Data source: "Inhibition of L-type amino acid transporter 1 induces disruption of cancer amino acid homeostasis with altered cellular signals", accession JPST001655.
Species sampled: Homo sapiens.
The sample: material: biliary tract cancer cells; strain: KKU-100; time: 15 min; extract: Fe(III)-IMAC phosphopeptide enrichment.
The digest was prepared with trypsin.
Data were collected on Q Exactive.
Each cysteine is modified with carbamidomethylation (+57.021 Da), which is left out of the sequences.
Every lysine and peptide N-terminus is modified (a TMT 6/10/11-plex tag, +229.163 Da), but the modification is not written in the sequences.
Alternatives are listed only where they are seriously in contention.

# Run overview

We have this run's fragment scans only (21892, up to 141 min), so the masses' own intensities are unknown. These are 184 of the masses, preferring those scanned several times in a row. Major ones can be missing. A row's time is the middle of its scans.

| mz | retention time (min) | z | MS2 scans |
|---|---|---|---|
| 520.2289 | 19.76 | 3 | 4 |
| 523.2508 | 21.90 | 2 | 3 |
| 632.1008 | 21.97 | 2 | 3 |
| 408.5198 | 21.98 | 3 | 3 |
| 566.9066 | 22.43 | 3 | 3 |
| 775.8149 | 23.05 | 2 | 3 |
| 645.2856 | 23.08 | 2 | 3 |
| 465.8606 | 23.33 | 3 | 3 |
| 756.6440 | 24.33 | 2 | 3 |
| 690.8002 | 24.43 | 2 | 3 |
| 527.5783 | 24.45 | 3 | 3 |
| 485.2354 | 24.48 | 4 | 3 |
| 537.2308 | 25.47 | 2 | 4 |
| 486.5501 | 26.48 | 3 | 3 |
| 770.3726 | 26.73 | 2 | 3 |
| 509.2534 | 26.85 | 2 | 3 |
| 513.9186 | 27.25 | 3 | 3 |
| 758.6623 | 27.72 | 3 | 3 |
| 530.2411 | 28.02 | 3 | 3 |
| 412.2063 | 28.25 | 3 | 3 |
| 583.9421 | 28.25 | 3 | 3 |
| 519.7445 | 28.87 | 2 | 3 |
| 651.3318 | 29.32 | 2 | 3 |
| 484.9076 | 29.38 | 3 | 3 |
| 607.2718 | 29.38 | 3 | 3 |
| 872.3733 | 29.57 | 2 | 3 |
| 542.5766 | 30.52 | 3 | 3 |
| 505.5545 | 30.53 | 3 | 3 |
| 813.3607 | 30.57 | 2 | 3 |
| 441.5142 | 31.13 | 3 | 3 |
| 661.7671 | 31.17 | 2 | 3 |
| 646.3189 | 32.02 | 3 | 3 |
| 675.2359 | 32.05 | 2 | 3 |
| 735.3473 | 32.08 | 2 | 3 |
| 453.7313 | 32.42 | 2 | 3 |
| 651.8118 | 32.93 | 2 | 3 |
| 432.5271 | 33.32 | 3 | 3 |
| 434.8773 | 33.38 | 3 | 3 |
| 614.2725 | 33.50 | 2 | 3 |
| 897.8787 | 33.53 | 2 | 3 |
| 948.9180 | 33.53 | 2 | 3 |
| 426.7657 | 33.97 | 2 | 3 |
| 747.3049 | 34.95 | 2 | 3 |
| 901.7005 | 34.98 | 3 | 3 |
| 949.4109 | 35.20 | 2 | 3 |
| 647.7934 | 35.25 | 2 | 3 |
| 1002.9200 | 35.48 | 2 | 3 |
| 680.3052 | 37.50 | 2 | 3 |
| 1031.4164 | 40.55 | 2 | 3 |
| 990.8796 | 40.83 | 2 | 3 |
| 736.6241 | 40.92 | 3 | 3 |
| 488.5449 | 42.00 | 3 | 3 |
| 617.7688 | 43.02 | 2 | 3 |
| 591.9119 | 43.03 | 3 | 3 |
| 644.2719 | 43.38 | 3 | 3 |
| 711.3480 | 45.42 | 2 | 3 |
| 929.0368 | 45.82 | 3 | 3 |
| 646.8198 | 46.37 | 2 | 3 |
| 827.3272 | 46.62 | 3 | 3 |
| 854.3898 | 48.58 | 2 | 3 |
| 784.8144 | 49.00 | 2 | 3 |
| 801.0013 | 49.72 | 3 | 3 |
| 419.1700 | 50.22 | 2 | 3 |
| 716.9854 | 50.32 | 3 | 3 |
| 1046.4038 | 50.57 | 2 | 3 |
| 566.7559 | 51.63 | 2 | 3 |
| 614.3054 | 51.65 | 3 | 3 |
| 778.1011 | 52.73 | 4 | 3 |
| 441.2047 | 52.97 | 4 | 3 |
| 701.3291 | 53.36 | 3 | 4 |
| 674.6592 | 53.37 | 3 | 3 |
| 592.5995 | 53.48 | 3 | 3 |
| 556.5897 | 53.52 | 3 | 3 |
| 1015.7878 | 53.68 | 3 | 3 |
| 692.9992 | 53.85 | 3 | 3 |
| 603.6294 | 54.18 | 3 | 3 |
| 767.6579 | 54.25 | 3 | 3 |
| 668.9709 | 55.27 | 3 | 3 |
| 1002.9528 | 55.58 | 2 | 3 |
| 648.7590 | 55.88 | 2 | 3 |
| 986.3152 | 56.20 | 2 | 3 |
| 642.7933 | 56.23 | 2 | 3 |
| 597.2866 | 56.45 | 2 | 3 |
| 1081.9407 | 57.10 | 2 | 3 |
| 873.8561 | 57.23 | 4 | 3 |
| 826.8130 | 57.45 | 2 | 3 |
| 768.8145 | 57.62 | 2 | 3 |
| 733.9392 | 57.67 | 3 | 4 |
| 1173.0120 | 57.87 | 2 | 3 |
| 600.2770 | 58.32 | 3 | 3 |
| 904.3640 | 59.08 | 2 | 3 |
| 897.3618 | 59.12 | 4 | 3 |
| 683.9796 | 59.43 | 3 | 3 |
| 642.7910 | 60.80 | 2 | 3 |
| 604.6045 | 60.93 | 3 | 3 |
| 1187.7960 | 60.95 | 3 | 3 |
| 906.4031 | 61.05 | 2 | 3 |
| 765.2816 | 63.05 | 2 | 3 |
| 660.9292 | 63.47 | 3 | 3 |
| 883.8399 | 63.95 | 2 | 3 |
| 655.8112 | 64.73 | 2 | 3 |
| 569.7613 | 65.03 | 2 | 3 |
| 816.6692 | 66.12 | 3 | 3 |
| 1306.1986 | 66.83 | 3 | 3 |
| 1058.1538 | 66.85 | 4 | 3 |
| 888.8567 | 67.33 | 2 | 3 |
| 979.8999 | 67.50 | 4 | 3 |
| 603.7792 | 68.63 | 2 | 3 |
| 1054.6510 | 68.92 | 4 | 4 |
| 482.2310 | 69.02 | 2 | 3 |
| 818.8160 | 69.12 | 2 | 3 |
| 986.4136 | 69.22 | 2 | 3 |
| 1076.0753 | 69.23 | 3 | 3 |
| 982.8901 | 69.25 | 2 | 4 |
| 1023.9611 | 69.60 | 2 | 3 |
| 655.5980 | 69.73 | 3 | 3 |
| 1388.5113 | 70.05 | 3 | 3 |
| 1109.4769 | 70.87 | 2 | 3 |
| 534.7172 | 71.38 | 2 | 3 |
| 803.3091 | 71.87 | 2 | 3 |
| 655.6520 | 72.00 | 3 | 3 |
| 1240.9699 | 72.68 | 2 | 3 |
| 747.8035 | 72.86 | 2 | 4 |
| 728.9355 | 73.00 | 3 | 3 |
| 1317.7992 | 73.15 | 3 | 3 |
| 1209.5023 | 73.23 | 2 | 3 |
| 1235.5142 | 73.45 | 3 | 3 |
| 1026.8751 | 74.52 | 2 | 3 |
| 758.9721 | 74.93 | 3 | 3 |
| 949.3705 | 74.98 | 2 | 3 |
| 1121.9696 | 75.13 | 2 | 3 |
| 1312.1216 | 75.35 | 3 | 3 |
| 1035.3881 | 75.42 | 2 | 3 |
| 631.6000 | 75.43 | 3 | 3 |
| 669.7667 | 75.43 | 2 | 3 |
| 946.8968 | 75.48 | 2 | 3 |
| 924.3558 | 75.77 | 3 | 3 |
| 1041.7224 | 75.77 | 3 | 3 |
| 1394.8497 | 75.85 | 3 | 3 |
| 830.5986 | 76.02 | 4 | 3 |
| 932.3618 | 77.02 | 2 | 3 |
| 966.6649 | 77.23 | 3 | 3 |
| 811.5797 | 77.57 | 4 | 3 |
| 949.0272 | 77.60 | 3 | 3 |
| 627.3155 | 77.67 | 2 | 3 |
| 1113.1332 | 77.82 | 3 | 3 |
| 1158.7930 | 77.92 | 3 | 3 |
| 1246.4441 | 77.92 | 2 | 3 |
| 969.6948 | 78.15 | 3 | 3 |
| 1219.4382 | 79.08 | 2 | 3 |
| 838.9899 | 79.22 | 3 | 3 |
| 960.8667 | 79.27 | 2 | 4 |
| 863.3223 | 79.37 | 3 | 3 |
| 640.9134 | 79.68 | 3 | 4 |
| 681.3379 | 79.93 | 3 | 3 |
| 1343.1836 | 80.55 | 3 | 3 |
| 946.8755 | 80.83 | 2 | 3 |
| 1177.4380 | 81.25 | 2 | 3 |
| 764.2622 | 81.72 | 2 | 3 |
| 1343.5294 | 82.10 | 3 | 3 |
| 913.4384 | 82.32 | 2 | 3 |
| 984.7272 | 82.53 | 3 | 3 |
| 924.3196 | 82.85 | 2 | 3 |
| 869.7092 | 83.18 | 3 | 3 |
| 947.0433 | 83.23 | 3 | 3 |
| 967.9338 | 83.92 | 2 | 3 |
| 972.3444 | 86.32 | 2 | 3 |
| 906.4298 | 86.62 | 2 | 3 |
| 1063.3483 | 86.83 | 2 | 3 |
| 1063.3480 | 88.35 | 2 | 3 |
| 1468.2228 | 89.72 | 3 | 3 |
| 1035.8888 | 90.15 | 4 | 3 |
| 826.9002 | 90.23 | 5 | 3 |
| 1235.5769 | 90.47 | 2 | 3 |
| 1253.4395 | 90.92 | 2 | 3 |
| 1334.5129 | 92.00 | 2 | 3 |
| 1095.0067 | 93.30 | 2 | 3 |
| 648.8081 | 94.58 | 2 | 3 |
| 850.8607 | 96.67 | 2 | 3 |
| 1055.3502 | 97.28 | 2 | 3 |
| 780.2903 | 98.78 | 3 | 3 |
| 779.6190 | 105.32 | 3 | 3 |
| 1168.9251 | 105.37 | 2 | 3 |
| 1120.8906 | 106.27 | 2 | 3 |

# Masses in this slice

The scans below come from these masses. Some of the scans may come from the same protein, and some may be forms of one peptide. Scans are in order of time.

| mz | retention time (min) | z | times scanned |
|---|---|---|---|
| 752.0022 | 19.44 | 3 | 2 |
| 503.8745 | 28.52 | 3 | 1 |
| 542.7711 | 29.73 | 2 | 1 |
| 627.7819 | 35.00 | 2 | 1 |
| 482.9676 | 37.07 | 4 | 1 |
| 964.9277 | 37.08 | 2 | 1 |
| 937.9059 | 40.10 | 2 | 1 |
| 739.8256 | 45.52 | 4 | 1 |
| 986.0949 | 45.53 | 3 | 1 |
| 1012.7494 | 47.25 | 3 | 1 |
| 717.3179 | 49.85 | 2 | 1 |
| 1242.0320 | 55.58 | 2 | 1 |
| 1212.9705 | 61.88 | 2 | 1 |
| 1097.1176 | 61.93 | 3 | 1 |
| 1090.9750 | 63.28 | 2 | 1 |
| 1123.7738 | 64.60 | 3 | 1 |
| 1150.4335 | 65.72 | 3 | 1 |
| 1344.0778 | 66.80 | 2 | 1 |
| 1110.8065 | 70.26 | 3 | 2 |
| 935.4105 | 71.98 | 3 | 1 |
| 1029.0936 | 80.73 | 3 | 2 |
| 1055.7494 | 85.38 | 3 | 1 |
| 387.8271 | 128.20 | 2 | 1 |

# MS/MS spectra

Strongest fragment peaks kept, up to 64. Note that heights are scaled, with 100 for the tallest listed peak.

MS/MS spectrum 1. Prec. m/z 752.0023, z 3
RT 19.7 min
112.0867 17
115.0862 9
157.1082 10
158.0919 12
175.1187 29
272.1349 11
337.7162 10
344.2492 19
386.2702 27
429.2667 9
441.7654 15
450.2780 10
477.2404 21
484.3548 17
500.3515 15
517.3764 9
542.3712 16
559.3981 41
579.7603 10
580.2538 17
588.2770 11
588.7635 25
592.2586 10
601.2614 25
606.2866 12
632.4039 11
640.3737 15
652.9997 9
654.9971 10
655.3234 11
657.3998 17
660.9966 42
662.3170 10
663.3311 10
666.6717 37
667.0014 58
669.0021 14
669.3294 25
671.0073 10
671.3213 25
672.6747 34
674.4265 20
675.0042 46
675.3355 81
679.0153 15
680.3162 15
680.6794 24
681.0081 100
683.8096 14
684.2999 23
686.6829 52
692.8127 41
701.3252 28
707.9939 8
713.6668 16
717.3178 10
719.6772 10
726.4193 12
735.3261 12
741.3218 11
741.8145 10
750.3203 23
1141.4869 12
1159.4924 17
Candidate sequences: none found

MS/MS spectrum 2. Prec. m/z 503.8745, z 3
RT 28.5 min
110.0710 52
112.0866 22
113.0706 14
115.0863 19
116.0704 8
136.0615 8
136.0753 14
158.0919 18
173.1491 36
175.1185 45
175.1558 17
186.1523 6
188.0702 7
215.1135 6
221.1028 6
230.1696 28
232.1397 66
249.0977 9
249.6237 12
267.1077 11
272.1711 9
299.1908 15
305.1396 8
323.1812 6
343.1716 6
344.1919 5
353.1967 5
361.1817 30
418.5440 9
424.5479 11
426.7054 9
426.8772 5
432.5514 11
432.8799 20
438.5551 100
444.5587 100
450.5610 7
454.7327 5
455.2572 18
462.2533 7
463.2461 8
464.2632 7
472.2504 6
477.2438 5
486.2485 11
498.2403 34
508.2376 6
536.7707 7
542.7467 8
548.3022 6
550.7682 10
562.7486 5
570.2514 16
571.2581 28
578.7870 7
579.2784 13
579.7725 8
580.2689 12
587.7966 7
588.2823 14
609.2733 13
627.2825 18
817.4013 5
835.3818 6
Candidate sequences:
  S[Phospho]YS[Phospho]REHEGR, secure, 98%
Annotated peaks: 232.14 = y2 | 110.07 = H immonium | 175.12 = y1 | 498.24 = y4 | 361.18 = y3 | 230.17 = intact tag | 112.09 = R-NH3 immonium | 627.28 = y5 | 158.09 = y1-NH3 | 136.08 = Y immonium | 609.27 = y5-H2O | 249.62 = y4^2 | 426.71 = y7-H3PO4^2 | 305.14 = y5-H2O^2 | 462.25 = b2-H3PO4 | 215.11 = y2-NH3 | 343.17 = y3-H2O | 508.24 = y8-H3PO4^2

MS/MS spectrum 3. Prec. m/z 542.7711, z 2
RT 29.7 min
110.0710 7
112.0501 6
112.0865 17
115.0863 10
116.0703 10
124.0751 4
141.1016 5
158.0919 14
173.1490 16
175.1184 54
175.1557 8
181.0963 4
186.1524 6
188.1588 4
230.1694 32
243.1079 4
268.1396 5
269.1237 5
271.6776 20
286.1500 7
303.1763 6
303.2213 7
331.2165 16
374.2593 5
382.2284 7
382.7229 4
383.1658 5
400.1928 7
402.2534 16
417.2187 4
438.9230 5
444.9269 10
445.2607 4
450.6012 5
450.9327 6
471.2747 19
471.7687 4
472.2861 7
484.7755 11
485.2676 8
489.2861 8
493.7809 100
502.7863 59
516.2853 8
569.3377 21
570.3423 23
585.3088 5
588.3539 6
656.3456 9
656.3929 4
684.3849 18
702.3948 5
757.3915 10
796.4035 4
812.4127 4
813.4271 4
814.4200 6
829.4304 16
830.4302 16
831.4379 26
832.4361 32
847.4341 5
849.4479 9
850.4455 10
Candidate sequences:
  TAS[Phospho]VNQR, secure, 99%
Annotated peaks: 493.78 = prec-H3PO4^2 | 175.12 = y1 | 230.17 = intact tag | 570.34 = b4-H3PO4 | 471.27 = b3-H3PO4 | 684.38 = b5-H3PO4 | 112.09 = R-NH3 immonium | 331.22 = b1 | 402.25 = b2 | 158.09 = y1-NH3 | 656.35 = y6-H3PO4 | 516.29 = y4 | 286.15 = y2-NH3 | 400.19 = y3-NH3 | 303.22 = a1 | 303.18 = y2 | 585.31 = y5-H3PO4 | 374.26 = a2 | 417.22 = y3

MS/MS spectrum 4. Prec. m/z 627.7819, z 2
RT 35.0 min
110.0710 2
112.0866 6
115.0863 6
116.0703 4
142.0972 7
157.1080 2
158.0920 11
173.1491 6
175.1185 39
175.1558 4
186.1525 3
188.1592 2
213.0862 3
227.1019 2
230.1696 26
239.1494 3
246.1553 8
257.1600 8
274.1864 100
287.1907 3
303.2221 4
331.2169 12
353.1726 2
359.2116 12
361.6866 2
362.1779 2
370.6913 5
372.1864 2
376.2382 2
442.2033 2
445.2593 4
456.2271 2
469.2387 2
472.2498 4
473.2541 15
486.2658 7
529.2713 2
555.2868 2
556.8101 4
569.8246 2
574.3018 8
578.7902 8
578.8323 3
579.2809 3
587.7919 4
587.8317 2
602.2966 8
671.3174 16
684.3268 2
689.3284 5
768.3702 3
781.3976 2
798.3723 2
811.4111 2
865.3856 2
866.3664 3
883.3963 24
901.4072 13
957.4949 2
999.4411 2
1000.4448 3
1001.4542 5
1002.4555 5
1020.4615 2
Candidate sequences:
  ENES[Phospho]PDVR, secure, 99%
Annotated peaks: 274.19 = y2 | 175.12 = y1 | 230.17 = intact tag | 883.40 = b6-H3PO4 | 671.32 = b4-H3PO4 | 473.25 = b2 | 331.22 = a1 | 359.21 = b1 | 158.09 = y1-NH3 | 602.30 = b3 | 574.30 = a3 | 257.16 = y2-NH3 | 578.79 = prec-H3PO4^2 | 486.27 = y4 | 112.09 = R-NH3 immonium | 445.26 = a2 | 213.09 = int PD | 768.37 = b5-H3PO4 | 798.37 = y7-H3PO4 | 555.29 = y5-H3PO4 | 157.11 = y1-H2O | 469.24 = y4-NH3 | 372.19 = y3-NH3 | 684.33 = y6-H3PO4 | 456.23 = b2-NH3

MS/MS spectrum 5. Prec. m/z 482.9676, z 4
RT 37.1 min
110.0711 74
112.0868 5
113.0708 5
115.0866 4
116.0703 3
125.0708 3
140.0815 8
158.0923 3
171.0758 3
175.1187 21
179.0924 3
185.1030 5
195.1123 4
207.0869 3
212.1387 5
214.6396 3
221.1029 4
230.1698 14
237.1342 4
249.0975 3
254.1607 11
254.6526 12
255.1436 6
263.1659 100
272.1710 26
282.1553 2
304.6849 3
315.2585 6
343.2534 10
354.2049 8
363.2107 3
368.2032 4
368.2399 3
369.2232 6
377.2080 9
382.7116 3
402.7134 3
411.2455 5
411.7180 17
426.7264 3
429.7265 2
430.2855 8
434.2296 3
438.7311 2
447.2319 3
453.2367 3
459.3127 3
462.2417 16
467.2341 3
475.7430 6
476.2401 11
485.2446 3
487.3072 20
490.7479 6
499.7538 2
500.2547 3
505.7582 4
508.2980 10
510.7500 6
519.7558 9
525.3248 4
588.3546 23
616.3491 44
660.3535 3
Candidate sequences:
  LSGEHS[Phospho]ESST[Phospho]PRPR, favoured, 75%
  LSGEHSES[Phospho]ST[Phospho]PRPR, outside chance, 15%
  LSGEHSESS[Phospho]T[Phospho]PRPR, outside chance, 5%
Annotated peaks (first sequence): 263.17 = y4^2 | 110.07 = H immonium | 616.35 = b4 | 272.17 = y2 | 588.35 = a4 | 175.12 = y1 | 487.31 = b3 | 411.72 = b6-H3PO4^2 | 230.17 = intact tag | 254.65 = y4-NH3^2 | 254.16 = y2-H2O | 476.24 = b7-H3PO4^2 | 508.30 = y4-NH3 | 343.25 = b1 | 377.21 = b5^2 | 519.76 = b8-H3PO4^2 | 430.29 = b2 | 255.14 = y2-NH3 | 315.26 = a1 | 411.25 = y3-NH3 | 112.09 = R-NH3 immonium | 368.20 = b5-H2O^2 | 525.32 = y4 | 214.64 = y3^2 | 158.09 = y1-NH3 | 459.31 = a3 | 304.68 = y5-H3PO4^2

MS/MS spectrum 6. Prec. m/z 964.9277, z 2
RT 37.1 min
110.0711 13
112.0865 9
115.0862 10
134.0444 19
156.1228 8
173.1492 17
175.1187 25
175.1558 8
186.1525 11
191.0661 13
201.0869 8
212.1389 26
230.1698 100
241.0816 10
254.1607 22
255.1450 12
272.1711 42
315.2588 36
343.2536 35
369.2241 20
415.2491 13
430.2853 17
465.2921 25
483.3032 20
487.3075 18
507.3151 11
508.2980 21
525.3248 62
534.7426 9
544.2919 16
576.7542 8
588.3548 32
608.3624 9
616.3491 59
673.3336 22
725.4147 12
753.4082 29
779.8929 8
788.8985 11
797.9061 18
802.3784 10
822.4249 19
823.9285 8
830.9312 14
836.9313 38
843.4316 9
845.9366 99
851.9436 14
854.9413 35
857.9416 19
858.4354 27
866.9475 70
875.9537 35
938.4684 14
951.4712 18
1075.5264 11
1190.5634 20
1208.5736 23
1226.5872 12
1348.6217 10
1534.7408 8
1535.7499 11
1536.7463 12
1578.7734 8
Candidate sequences:
  LSGEHSESS[Phospho]T[Phospho]PRPR, uncertain, 40%
  LSGEHSES[Phospho]ST[Phospho]PRPR, outside chance, 35%
  LSGEHS[Phospho]ESST[Phospho]PRPR, outside chance, 20%
Annotated peaks (first sequence): 230.17 = intact tag | 525.32 = y4 | 616.35 = b4 | 272.17 = y2 | 315.26 = a1 | 343.25 = b1 | 588.35 = a4 | 753.41 = b5 | 175.12 = y1 | 254.16 = y2-H2O | 508.30 = y4-NH3 | 822.42 = b6-H2O | 487.31 = b3 | 951.47 = b7-H2O | 430.29 = b2 | 110.07 = H immonium | 255.15 = y2-NH3 | 725.41 = a5 | 507.32 = y4-H2O | 608.36 = y5-H3PO4 | 112.09 = R-NH3 immonium

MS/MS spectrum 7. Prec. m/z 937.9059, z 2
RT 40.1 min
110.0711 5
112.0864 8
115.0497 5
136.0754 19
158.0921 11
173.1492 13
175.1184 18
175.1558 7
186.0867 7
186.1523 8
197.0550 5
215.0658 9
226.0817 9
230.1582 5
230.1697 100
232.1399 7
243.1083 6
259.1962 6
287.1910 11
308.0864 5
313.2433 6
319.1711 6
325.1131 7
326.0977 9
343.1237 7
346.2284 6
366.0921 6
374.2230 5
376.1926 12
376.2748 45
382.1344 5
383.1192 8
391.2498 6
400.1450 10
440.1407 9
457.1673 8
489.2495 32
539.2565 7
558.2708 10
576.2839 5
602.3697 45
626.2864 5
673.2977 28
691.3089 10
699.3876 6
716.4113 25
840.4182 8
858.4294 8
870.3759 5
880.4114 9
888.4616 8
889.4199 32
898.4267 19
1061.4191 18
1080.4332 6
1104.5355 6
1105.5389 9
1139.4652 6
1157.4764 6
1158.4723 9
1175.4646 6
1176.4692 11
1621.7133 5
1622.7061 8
Candidate sequences:
  GSDSDS[Phospho]EGDNPEK, favoured, 75%
  GSDS[Phospho]DSEGDNPEK, outside chance, 25%
Annotated peaks (first sequence): 230.17 = intact tag | 602.37 = y3 | 376.27 = y1 | 489.25 = b3 | 673.30 = b5-H2O | 716.41 = y4 | 1061.42 = b9-H3PO4 | 287.19 = b1 | 558.27 = b4-H2O | 691.31 = b5 | 888.46 = y6 | 346.23 = a2 | 259.20 = a1 | 699.39 = y4-NH3 | 1175.46 = b10-H3PO4 | 374.22 = b2 | 576.28 = b4

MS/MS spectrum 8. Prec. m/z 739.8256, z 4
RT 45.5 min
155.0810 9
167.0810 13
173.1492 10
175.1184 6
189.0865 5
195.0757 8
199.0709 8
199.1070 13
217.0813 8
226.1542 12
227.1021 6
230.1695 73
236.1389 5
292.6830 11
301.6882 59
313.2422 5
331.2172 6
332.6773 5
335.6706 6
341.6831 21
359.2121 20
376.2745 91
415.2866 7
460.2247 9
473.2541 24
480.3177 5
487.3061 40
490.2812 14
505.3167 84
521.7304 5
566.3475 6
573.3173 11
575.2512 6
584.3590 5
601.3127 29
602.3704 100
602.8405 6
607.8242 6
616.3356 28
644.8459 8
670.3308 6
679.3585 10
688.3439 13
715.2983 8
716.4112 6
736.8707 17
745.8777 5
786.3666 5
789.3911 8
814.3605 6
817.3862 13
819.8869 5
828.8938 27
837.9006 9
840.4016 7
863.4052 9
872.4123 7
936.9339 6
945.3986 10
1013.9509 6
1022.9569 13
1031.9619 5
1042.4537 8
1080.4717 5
Candidate sequences:
  ENQSEGKGS[Phospho]DSDS[Phospho]EGDNPEK, favoured, 80%
  ENQSEGKGS[Phospho]DS[Phospho]DSEGDNPEK, outside chance, 15%
  ENQSEGKGSDS[Phospho]DS[Phospho]EGDNPEK, outside chance, 5%
Annotated peaks (first sequence): 602.37 = y3 | 376.27 = y1 | 505.32 = y2 | 230.17 = intact tag | 301.69 = y3^2 | 487.31 = y2-H2O | 601.31 = b3 | 616.34 = b7^2 | 473.25 = b2 | 359.21 = b1 | 736.87 = b10-H3PO4^2 | 688.34 = b4 | 817.39 = b5 | 199.11 = int PE-CO | 573.32 = a3 | 292.68 = y3-H2O^2 | 679.36 = b9-H3PO4^2 | 837.90 = b12-H3PO4^2 | 789.39 = a5 | 217.08 = int SE | 199.07 = int SE-H2O | 644.85 = b8^2 | 415.29 = int GK | 716.41 = y4 | 227.10 = int PE | 331.22 = a1 | 670.33 = b4-H2O | 607.82 = b7-NH3^2 | 584.36 = y3-H2O | 189.09 = int SE-CO

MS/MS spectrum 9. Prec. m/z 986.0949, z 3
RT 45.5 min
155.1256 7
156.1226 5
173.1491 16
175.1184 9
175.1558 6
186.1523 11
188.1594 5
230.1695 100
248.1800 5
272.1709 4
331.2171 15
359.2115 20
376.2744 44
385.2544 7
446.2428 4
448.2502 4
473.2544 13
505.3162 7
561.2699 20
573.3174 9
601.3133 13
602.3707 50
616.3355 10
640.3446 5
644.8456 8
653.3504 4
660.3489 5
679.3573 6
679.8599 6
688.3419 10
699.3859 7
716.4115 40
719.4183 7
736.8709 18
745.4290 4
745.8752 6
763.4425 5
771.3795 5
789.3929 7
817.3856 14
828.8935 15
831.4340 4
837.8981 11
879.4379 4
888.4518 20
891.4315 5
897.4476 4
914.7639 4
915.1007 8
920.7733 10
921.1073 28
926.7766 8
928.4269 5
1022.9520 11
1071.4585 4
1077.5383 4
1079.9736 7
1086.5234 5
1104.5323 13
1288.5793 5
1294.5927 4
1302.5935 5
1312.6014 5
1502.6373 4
Candidate sequences:
  ENQSEGKGS[Phospho]DSDS[Phospho]EGDNPEK, favoured, 75%
  ENQSEGKGS[Phospho]DS[Phospho]DSEGDNPEK, outside chance, 25%
Annotated peaks (first sequence): 230.17 = intact tag | 602.37 = y3 | 376.27 = y1 | 716.41 = y4 | 359.21 = b1 | 888.45 = y6 | 736.87 = b10-H3PO4^2 | 331.22 = a1 | 817.39 = b5 | 601.31 = b3 | 473.25 = b2 | 837.90 = b12-H3PO4^2 | 616.34 = b7^2 | 688.34 = b4 | 573.32 = a3 | 644.85 = b8^2 | 789.39 = a5 | 699.39 = y4-NH3 | 505.32 = y2 | 679.86 = b9-H3PO4^2 isotope | 679.36 = b9-H3PO4^2 | 1288.58 = y10-H3PO4 | 660.35 = a4 | 1086.52 = y8-H3PO4 | 831.43 = y5

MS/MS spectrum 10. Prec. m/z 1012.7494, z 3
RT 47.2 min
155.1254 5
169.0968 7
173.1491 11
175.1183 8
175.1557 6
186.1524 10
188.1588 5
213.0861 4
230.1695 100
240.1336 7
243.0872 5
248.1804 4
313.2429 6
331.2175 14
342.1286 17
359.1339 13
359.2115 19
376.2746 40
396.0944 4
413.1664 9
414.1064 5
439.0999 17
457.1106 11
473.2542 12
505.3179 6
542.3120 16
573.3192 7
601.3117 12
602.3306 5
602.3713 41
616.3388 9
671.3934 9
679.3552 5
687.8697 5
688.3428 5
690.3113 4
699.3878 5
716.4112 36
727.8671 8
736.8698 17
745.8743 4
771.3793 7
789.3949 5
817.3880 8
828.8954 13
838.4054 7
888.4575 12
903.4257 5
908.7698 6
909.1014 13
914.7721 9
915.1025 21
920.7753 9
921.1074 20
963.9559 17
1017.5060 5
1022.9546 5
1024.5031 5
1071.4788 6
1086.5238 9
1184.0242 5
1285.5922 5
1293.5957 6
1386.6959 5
Candidate sequences:
  ENQSEGKGS[Phospho]DS[Phospho]DS[Phospho]EGDNPEK, secure, 98%
Annotated peaks: 230.17 = intact tag | 602.37 = y3 | 376.27 = y1 | 716.41 = y4 | 359.21 = b1 | 736.87 = b10-H3PO4^2 | 331.22 = a1 | 601.31 = b3 | 473.25 = b2 | 888.46 = y6 | 1086.52 = y8-H3PO4 | 616.34 = b7^2 | 817.39 = b5 | 573.32 = a3 | 505.32 = y2 | 1017.51 = y7 | 699.39 = y4-NH3 | 688.34 = b4 | 679.36 = b9-H3PO4^2 | 789.39 = a5

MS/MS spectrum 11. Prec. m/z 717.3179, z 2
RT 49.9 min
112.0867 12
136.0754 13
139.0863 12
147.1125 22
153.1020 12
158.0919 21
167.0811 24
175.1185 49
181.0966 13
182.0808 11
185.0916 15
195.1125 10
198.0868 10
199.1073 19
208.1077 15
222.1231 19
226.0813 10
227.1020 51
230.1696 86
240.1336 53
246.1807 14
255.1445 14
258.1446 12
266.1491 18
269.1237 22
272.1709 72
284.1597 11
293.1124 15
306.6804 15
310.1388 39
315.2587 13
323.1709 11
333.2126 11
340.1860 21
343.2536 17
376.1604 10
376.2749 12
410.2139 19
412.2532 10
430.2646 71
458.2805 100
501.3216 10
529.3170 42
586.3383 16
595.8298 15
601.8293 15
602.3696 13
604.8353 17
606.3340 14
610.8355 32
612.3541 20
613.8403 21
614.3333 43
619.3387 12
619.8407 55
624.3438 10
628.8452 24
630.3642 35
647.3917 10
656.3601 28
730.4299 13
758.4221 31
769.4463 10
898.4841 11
Candidate sequences:
  LDSS[Phospho]PVSS[Phospho]PR, favoured, 80%
  LDS[Phospho]SPVSS[Phospho]PR, outside chance, 10%
  LDSS[Phospho]PVS[Phospho]SPR, outside chance, 5%
Annotated peaks (first sequence): 458.28 = b2 | 230.17 = intact tag | 272.17 = y2 | 175.12 = y1 | 614.33 = b4-H3PO4 | 158.09 = y1-NH3 | 266.15 = int PVS-H2O | 343.25 = b1 | 255.14 = y2-NH3 | 315.26 = a1 | 112.09 = R-NH3 immonium | 284.16 = int PVS | 624.34 = y6-H3PO4

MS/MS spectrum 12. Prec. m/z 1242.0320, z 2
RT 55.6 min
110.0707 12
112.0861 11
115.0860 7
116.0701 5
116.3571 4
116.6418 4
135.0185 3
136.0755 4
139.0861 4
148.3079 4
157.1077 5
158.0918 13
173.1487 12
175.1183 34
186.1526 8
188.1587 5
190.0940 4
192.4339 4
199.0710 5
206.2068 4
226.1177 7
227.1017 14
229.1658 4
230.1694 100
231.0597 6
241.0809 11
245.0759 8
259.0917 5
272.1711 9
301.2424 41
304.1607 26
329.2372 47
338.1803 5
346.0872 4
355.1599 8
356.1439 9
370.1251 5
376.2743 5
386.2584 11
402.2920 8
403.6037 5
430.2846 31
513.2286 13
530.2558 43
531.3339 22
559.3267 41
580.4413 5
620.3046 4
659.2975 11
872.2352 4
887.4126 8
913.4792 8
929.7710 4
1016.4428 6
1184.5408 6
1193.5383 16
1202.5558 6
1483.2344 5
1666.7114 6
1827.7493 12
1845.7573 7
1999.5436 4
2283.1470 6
Candidate sequences:
  VTEPQEES[Phospho]EEEVEEPEER, secure, 99%
Annotated peaks: 230.17 = intact tag | 329.24 = b1 | 530.26 = y4 | 559.33 = b3 | 301.24 = a1 | 175.12 = y1 | 430.28 = b2 | 304.16 = y2 | 531.33 = a3 | 227.10 = int EP | 158.09 = y1-NH3 | 513.23 = y4-NH3 | 659.30 = y5 | 241.08 = int EE-H2O | 112.09 = R-NH3 immonium | 356.14 = int EEP | 913.48 = b6 | 355.16 = int EPQ | 887.41 = y7 | 402.29 = a2 | 226.12 = int PQ | 1016.44 = y8 | 259.09 = int EE | 157.11 = y1-H2O

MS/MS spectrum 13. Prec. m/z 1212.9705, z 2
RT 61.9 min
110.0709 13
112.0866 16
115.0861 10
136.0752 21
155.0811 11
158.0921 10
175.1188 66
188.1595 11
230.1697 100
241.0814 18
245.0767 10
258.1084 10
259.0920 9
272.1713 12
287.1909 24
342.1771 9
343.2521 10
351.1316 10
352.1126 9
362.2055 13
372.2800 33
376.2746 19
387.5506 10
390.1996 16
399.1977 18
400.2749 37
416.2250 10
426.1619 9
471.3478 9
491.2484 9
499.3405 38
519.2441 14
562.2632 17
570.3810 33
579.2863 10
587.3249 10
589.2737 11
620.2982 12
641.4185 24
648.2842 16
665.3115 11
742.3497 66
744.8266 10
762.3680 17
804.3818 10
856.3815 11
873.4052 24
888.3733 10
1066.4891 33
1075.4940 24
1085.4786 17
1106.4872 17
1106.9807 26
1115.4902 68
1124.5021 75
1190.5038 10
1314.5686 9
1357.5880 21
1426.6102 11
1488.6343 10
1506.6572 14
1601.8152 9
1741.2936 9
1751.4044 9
Candidate sequences:
  CEERS[Phospho]PS[Phospho]FGEDYYGPSR, secure, 99%
Annotated peaks: 230.17 = intact tag | 175.12 = y1 | 742.35 = y6 | 873.41 = b5-H3PO4 | 136.08 = Y immonium | 399.20 = y4-NH3 | 562.26 = y5-NH3 | 112.09 = R-NH3 immonium | 648.28 = b3 | 390.20 = b1 | 519.24 = b2 | 362.21 = a1 | 1190.50 = y10 | 579.29 = y5 | 158.09 = y1-NH3 | 416.23 = y4 | 804.38 = b4 | 491.25 = a2 | 342.18 = y3-NH3

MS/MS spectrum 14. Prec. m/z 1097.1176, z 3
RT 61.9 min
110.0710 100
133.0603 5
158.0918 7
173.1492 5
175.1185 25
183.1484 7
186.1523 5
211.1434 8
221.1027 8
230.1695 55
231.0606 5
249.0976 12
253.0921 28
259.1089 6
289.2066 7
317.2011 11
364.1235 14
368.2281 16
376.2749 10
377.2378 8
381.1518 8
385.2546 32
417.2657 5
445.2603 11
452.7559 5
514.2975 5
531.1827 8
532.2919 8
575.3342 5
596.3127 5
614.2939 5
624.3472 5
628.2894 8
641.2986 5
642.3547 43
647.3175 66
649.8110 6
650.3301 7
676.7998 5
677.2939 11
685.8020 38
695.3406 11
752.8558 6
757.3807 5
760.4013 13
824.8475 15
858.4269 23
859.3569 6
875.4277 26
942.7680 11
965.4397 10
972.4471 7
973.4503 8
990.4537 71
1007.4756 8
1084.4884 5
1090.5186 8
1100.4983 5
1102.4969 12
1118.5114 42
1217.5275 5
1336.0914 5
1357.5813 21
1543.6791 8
Candidate sequences:
  SQSDLDDQHDYDSVAS[Phospho]DEDTDQEPLR, uncertain, 60%
  SQSDLDDQHDYDS[Phospho]VASDEDTDQEPLR, outside chance, 35%
Annotated peaks (first sequence): 110.07 = H immonium | 990.45 = b7 | 647.32 = b4 | 230.17 = intact tag | 642.35 = y5 | 1118.51 = b8 | 685.80 = b10^2 | 385.25 = y3 | 253.09 = int HD | 875.43 = b6 | 175.12 = y1 | 858.43 = y7 | 1357.58 = y12-H3PO4 | 368.23 = y3-NH3 | 824.85 = b12^2 | 760.40 = b5 | 1102.50 = y9 | 317.20 = b1 | 445.26 = b2 | 677.29 = b10-NH3^2 | 628.29 = b9^2 | 532.29 = b3 | 531.18 = int HDYD | 973.45 = y8 | 1543.68 = y14-H3PO4 | 1090.52 = a8 | 211.14 = int PL | 381.15 = int DQH | 972.45 = b7-H2O | 289.21 = a1 | 183.15 = int PL-CO | 158.09 = y1-NH3 | 859.36 = b13-H2O^2 | 757.38 = y6 | 1084.49 = y9-H2O | 514.30 = y4 | 624.35 = y5-H2O | 1217.53 = y10 | 231.06 = int DD | 417.27 = a2 | 1100.50 = b8-H2O | 676.80 = b10-H2O^2

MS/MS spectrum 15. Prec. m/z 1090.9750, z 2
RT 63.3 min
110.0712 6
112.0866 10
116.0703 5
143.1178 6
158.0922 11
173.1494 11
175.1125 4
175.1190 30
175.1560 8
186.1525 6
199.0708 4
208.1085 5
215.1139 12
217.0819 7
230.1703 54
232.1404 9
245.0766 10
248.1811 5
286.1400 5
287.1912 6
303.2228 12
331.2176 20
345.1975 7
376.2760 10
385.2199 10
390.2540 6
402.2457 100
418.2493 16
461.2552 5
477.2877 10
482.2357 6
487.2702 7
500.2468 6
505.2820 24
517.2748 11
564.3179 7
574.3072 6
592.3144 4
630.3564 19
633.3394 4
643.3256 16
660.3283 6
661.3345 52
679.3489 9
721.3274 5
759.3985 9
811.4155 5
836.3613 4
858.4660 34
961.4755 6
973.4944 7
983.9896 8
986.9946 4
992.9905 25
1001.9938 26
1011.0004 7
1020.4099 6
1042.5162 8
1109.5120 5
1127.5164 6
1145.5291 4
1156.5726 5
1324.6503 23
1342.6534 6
Candidate sequences:
  TSSSS[Phospho]PANS[Phospho]DVEIDGIGR, probable, 90%
Annotated peaks: 402.25 = y4 | 230.17 = intact tag | 661.33 = b5-H3PO4 | 858.47 = y8 | 175.12 = y1 | 505.28 = b3 | 1324.65 = y13-H3PO4 | 331.22 = b1 | 630.36 = y6 | 418.25 = b2 | 215.11 = y2-NH3 | 303.22 = a1 | 158.09 = y1-NH3 | 517.27 = y5 | 112.09 = R-NH3 immonium | 385.22 = y4-NH3 | 477.29 = a3 | 759.40 = y7 | 232.14 = y2 | 1042.52 = y10-H3PO4 | 973.49 = y9 | 564.32 = a4 | 487.27 = b3-H2O | 574.31 = b4-H2O | 500.25 = y5-NH3 | 390.25 = a2 | 286.14 = int IDG | 592.31 = b4

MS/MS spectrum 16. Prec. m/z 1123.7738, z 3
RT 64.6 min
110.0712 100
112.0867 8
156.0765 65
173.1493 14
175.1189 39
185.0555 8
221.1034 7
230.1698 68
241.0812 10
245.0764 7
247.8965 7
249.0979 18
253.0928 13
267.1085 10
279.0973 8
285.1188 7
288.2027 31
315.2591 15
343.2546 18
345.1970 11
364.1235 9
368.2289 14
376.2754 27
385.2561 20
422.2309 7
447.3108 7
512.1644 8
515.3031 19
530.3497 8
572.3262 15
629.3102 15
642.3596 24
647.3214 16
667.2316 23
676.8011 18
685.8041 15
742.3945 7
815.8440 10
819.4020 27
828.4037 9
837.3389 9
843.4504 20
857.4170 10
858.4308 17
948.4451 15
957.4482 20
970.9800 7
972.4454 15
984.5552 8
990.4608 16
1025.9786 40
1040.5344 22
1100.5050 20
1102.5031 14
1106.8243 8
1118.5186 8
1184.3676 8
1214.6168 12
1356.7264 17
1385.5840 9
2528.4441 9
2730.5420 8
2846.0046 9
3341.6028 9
Candidate sequences:
  SQSDLDDQHDY[Phospho]DSVAS[Phospho]DEDTDQEPLR, outside chance, 30%
  SQSDLDDQHDYDS[Phospho]VAS[Phospho]DEDTDQEPLR, outside chance, 25%
  SQSDLDDQHDY[Phospho]DS[Phospho]VASDEDTDQEPLR, outside chance, 15%
  SQS[Phospho]DLDDQHDYDSVAS[Phospho]DEDTDQEPLR, outside chance, 5%
Annotated peaks (first sequence): 110.07 = H immonium | 230.17 = intact tag | 175.12 = y1 | 288.20 = y2 | 642.36 = y5 | 385.26 = y3 | 1100.51 = b8-H2O | 676.80 = b10-H2O^2 | 858.43 = y7 | 990.46 = b7 | 647.32 = b4 | 972.45 = b7-H2O | 629.31 = b4-H2O | 685.80 = b10^2 | 1102.50 = y9 | 368.23 = y3-NH3 | 857.42 = b6-H2O | 1118.52 = b8 | 112.09 = R-NH3 immonium | 742.39 = b5-H2O

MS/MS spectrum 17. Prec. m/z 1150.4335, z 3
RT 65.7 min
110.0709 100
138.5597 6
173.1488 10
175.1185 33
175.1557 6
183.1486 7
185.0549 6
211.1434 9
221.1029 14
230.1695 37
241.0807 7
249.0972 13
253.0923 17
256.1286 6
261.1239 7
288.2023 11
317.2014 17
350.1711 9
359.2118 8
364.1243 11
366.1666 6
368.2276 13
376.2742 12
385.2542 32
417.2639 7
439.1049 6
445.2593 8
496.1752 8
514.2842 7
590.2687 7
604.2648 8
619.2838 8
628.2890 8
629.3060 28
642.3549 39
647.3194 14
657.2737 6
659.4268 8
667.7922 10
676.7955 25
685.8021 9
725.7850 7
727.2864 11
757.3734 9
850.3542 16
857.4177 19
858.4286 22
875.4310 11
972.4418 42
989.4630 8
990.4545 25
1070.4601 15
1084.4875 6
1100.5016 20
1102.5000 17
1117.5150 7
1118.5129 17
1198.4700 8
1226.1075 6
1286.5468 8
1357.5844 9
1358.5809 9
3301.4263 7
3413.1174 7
Candidate sequences:
  SQS[Phospho]DLDDQHDYDS[Phospho]VAS[Phospho]DEDTDQEPLR, outside chance, 30%
  SQSDLDDQHDY[Phospho]DS[Phospho]VAS[Phospho]DEDTDQEPLR, outside chance, 25%
  SQS[Phospho]DLDDQHDY[Phospho]DSVAS[Phospho]DEDTDQEPLR, outside chance, 20%
Annotated peaks (first sequence): 110.07 = H immonium | 972.44 = b7-H3PO4 | 642.35 = y5 | 230.17 = intact tag | 175.12 = y1 | 385.25 = y3 | 629.31 = b4-H3PO4 | 676.80 = b10-H3PO4^2 | 858.43 = y7 | 1100.50 = b8-H3PO4 | 857.42 = b6-H3PO4 | 317.20 = b1 | 1102.50 = y9 | 253.09 = int HD | 368.23 = y3-NH3 | 288.20 = y2 | 727.29 = b4 | 1358.58 = y12-H3PO4 isotope | 1357.58 = y12-H3PO4 | 211.14 = int PL | 445.26 = b2 | 619.28 = b9-H3PO4^2 | 1286.55 = y11-H3PO4 | 496.18 = int DDQH | 1198.47 = b8 | 417.26 = a2 | 725.79 = b10^2 | 514.28 = b3-H3PO4 | 183.15 = int PL-CO | 1084.49 = y9-H2O

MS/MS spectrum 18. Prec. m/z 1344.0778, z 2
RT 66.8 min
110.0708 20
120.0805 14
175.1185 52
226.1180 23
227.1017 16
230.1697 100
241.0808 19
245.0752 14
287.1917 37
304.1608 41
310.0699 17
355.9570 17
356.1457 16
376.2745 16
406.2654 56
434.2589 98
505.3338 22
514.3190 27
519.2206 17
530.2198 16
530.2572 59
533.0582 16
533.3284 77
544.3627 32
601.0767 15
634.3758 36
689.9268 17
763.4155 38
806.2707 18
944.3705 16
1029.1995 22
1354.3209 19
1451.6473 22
Compared with scan 12, the neutral mass is about 204.09 Da heavier. Recurring here: scan 12's y1, y2 and y4. Moved by the same mass: that scan's b1 to 533.33 (b3 here), b2 to 634.38 (b4 here), b3 to 763.42 (b5 here).
Candidate sequences:
  GFVTEPQEES[Phospho]EEEVEEPEER, probable, 90%
Annotated peaks: 230.17 = intact tag | 434.26 = b2 | 533.33 = b3 | 530.26 = y4 | 406.27 = a2 | 175.12 = y1 | 304.16 = y2 | 763.42 = b5 | 287.19 = b1 | 634.38 = b4 | 226.12 = int PQ | 505.33 = a3 | 227.10 = int EP | 356.15 = int EEP | 120.08 = F immonium

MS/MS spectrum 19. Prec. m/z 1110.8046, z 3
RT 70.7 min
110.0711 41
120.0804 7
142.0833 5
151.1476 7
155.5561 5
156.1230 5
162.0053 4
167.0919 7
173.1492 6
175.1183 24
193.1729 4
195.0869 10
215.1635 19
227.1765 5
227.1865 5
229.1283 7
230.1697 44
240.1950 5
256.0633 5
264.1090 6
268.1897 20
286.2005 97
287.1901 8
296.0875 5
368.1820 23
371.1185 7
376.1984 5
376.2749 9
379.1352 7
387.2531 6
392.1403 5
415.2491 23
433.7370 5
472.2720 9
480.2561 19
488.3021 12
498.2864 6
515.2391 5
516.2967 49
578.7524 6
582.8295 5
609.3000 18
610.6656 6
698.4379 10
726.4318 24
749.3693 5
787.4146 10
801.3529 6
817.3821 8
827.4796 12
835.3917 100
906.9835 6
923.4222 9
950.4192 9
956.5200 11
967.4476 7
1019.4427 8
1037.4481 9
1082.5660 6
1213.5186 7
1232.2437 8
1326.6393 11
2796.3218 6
Candidate sequences: not identified

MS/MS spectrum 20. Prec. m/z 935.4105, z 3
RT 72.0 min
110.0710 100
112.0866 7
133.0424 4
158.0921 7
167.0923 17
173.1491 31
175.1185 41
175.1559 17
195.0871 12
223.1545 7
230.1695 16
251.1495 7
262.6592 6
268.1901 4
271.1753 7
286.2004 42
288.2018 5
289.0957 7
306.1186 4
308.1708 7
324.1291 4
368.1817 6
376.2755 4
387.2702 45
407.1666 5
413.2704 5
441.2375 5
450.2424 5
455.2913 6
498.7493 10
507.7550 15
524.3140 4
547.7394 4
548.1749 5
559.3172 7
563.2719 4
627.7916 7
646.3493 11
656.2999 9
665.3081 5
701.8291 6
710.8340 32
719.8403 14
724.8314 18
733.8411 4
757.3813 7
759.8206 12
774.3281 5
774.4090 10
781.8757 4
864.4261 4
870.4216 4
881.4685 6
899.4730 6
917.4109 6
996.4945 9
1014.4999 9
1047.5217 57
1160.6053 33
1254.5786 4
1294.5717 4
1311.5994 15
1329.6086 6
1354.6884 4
Candidate sequences:
  S[Phospho]RS[Phospho]IEDDEEGHLICQSGDVLR, secure, 98%
Annotated peaks: 110.07 = H immonium | 1047.52 = y9 | 387.27 = y3 | 175.12 = y1 | 1160.61 = y10 | 167.09 = int GH-CO | 230.17 = intact tag | 195.09 = int GH | 646.35 = y6 | 774.41 = y7 | 251.15 = int HL | 112.09 = R-NH3 immonium | 223.15 = int HL-CO | 757.38 = y7-NH3 | 271.18 = y2-NH3 | 559.32 = y5 | 158.09 = y1-NH3 | 289.10 = int CQ | 308.17 = int GHL | 455.29 = b2-H3PO4 | 917.41 = y8-NH3 | 288.20 = y2 | 306.12 = int EGH-H2O | 1354.69 = y12 | 547.74 = b7-H3PO4^2 | 324.13 = int EGH | 133.04 = C(cam) immonium

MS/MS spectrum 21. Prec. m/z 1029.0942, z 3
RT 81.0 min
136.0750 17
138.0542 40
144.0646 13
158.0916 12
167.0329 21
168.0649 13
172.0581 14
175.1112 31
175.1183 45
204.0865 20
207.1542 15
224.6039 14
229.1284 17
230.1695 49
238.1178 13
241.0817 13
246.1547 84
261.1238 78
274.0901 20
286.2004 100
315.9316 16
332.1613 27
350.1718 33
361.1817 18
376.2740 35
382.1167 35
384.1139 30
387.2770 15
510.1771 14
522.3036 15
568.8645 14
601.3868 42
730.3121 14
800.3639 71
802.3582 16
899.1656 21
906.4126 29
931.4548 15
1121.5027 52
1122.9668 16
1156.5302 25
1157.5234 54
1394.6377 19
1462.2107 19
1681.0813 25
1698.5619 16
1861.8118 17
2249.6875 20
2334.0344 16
Candidate sequences:
  YYEDLDEVS[Phospho]S[Phospho]TSSVSQSLESEDAR, outside chance, 35%
  YYEDLDEVS[Phospho]ST[Phospho]SSVSQSLESEDAR, outside chance, 25%
  YYEDLDEVSS[Phospho]T[Phospho]SSVSQSLESEDAR, outside chance, 20%
Annotated peaks (first sequence): 246.15 = y2 | 800.36 = b4 | 1157.52 = b7 | 1121.50 = y10 | 230.17 = intact tag | 175.12 = y1 | 906.41 = y8 | 1394.64 = y13 | 361.18 = y3 | 136.08 = Y immonium | 229.13 = y2-NH3 | 802.36 = y7-NH3 | 158.09 = y1-NH3

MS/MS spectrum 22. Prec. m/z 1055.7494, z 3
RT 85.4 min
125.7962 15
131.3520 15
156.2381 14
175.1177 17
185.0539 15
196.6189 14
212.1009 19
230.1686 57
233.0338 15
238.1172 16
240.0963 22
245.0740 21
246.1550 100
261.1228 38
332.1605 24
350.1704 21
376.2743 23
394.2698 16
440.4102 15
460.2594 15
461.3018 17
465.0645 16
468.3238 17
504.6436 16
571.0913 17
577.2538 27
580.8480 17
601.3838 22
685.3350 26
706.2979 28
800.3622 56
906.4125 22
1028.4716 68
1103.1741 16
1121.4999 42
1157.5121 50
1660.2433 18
Candidate sequences:
  YYEDLDEVS[Phospho]STS[Phospho]S[Phospho]VSQSLESEDAR, outside chance, 15%
  YYEDLDEVS[Phospho]S[Phospho]TSS[Phospho]VSQSLESEDAR, outside chance, 10%
  YYEDLDEVS[Phospho]S[Phospho]TS[Phospho]SVSQSLESEDAR, outside chance, 10%
  YYEDLDEVSS[Phospho]TS[Phospho]S[Phospho]VSQSLESEDAR, outside chance, 10%
Annotated peaks (first sequence): 246.16 = y2 | 1028.47 = b6 | 230.17 = intact tag | 800.36 = b4 | 1157.51 = b7 | 1121.50 = y10 | 706.30 = y6 | 577.25 = y5 | 685.34 = b3 | 906.41 = y8 | 245.07 = int ED | 175.12 = y1

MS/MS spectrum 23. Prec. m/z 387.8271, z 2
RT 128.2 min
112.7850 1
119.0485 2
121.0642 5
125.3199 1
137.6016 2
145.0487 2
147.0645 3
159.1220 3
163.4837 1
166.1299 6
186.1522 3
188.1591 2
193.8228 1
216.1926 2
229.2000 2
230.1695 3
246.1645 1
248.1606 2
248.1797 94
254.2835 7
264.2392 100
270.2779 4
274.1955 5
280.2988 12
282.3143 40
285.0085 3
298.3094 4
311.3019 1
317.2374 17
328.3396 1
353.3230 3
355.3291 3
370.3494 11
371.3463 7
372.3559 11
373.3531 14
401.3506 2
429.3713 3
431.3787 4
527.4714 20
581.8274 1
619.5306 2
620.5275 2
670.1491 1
Candidate sequences: not identified

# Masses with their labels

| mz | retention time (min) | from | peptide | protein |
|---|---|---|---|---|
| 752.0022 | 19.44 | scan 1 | unassigned | - |
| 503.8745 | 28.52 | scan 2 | S[Phospho]YS[Phospho]REHEGR | CLK3 |
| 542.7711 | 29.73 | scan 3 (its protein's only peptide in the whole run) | TAS[Phospho]VNQR | ABI2 (rests on one peptide) |
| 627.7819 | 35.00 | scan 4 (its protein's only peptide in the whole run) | ENES[Phospho]PDVR | THOC1 (rests on one peptide) |
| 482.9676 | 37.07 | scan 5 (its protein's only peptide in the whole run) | LSGEHS[Phospho]ESST[Phospho]PRPR (site uncertain) | POGZ (rests on one peptide) |
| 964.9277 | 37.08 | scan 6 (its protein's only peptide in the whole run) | LSGEHSESS[Phospho]T[Phospho]PRPR (site uncertain) | POGZ (rests on one peptide) |
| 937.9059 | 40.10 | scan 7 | GSDSDS[Phospho]EGDNPEK (site uncertain) | VPS4A |
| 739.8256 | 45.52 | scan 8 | ENQSEGKGS[Phospho]DSDS[Phospho]EGDNPEK (site uncertain) | VPS4A |
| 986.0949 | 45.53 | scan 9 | ENQSEGKGS[Phospho]DSDS[Phospho]EGDNPEK (site uncertain) | VPS4A |
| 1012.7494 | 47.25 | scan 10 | ENQSEGKGS[Phospho]DS[Phospho]DS[Phospho]EGDNPEK | VPS4A |
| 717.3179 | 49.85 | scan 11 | LDSS[Phospho]PVSS[Phospho]PR (site uncertain) | ZFC3H1 |
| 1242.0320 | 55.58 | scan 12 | VTEPQEES[Phospho]EEEVEEPEER | G3BP1 |
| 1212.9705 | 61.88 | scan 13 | CEERS[Phospho]PS[Phospho]FGEDYYGPSR | CLK3 |
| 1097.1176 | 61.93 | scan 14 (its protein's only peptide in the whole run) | SQSDLDDQHDYDSVAS[Phospho]DEDTDQEPLR (site uncertain) | GIT1 (rests on one peptide) |
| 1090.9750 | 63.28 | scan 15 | TSSSS[Phospho]PANS[Phospho]DVEIDGIGR | ZFC3H1 |
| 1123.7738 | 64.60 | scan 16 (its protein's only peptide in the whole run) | SQSDLDDQHDY[Phospho]DSVAS[Phospho]DEDTDQEPLR (only a guess) | GIT1, if the peptide is right (rests on one peptide) |
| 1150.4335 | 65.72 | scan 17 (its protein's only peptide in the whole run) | SQS[Phospho]DLDDQHDYDS[Phospho]VAS[Phospho]DEDTDQEPLR (only a guess) | GIT1, if the peptide is right (rests on one peptide) |
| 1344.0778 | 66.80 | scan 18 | GFVTEPQEES[Phospho]EEEVEEPEER | G3BP1 |
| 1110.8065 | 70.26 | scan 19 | unassigned | - |
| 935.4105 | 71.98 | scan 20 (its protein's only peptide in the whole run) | S[Phospho]RS[Phospho]IEDDEEGHLICQSGDVLR | CLK4 (rests on one peptide) |
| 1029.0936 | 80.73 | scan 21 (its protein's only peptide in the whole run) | YYEDLDEVS[Phospho]S[Phospho]TSSVSQSLESEDAR (only a guess) | NUP214, if the peptide is right (rests on one peptide) |
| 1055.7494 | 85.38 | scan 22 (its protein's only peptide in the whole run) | YYEDLDEVS[Phospho]STS[Phospho]S[Phospho]VSQSLESEDAR (only a guess) | NUP214, if the peptide is right (rests on one peptide) |
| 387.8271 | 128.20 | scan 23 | unassigned | - |

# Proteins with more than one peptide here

- Scans 2 and 13: 2 peptides of Dual specificity protein kinase CLK3 (CLK3, P49761). These scans cover residues 25-33 and 72-88 of its 490 residues.
- Scans 7, 8, 9 and 10: 2 peptides of Vacuolar protein sorting-associated protein 4A (VPS4A, Q9UN37). These scans cover residues 87-106 of its 437 residues.
- Scans 11 and 15: 2 peptides of Zinc finger C3H1 domain-containing protein (ZFC3H1, O60293). These scans cover residues 801-818 and 946-955 of its 1989 residues.
- Scans 12 and 18: 2 peptides of Ras GTPase-activating protein-binding protein 1 (G3BP1, Q13283). These scans cover residues 140-159 of its 466 residues.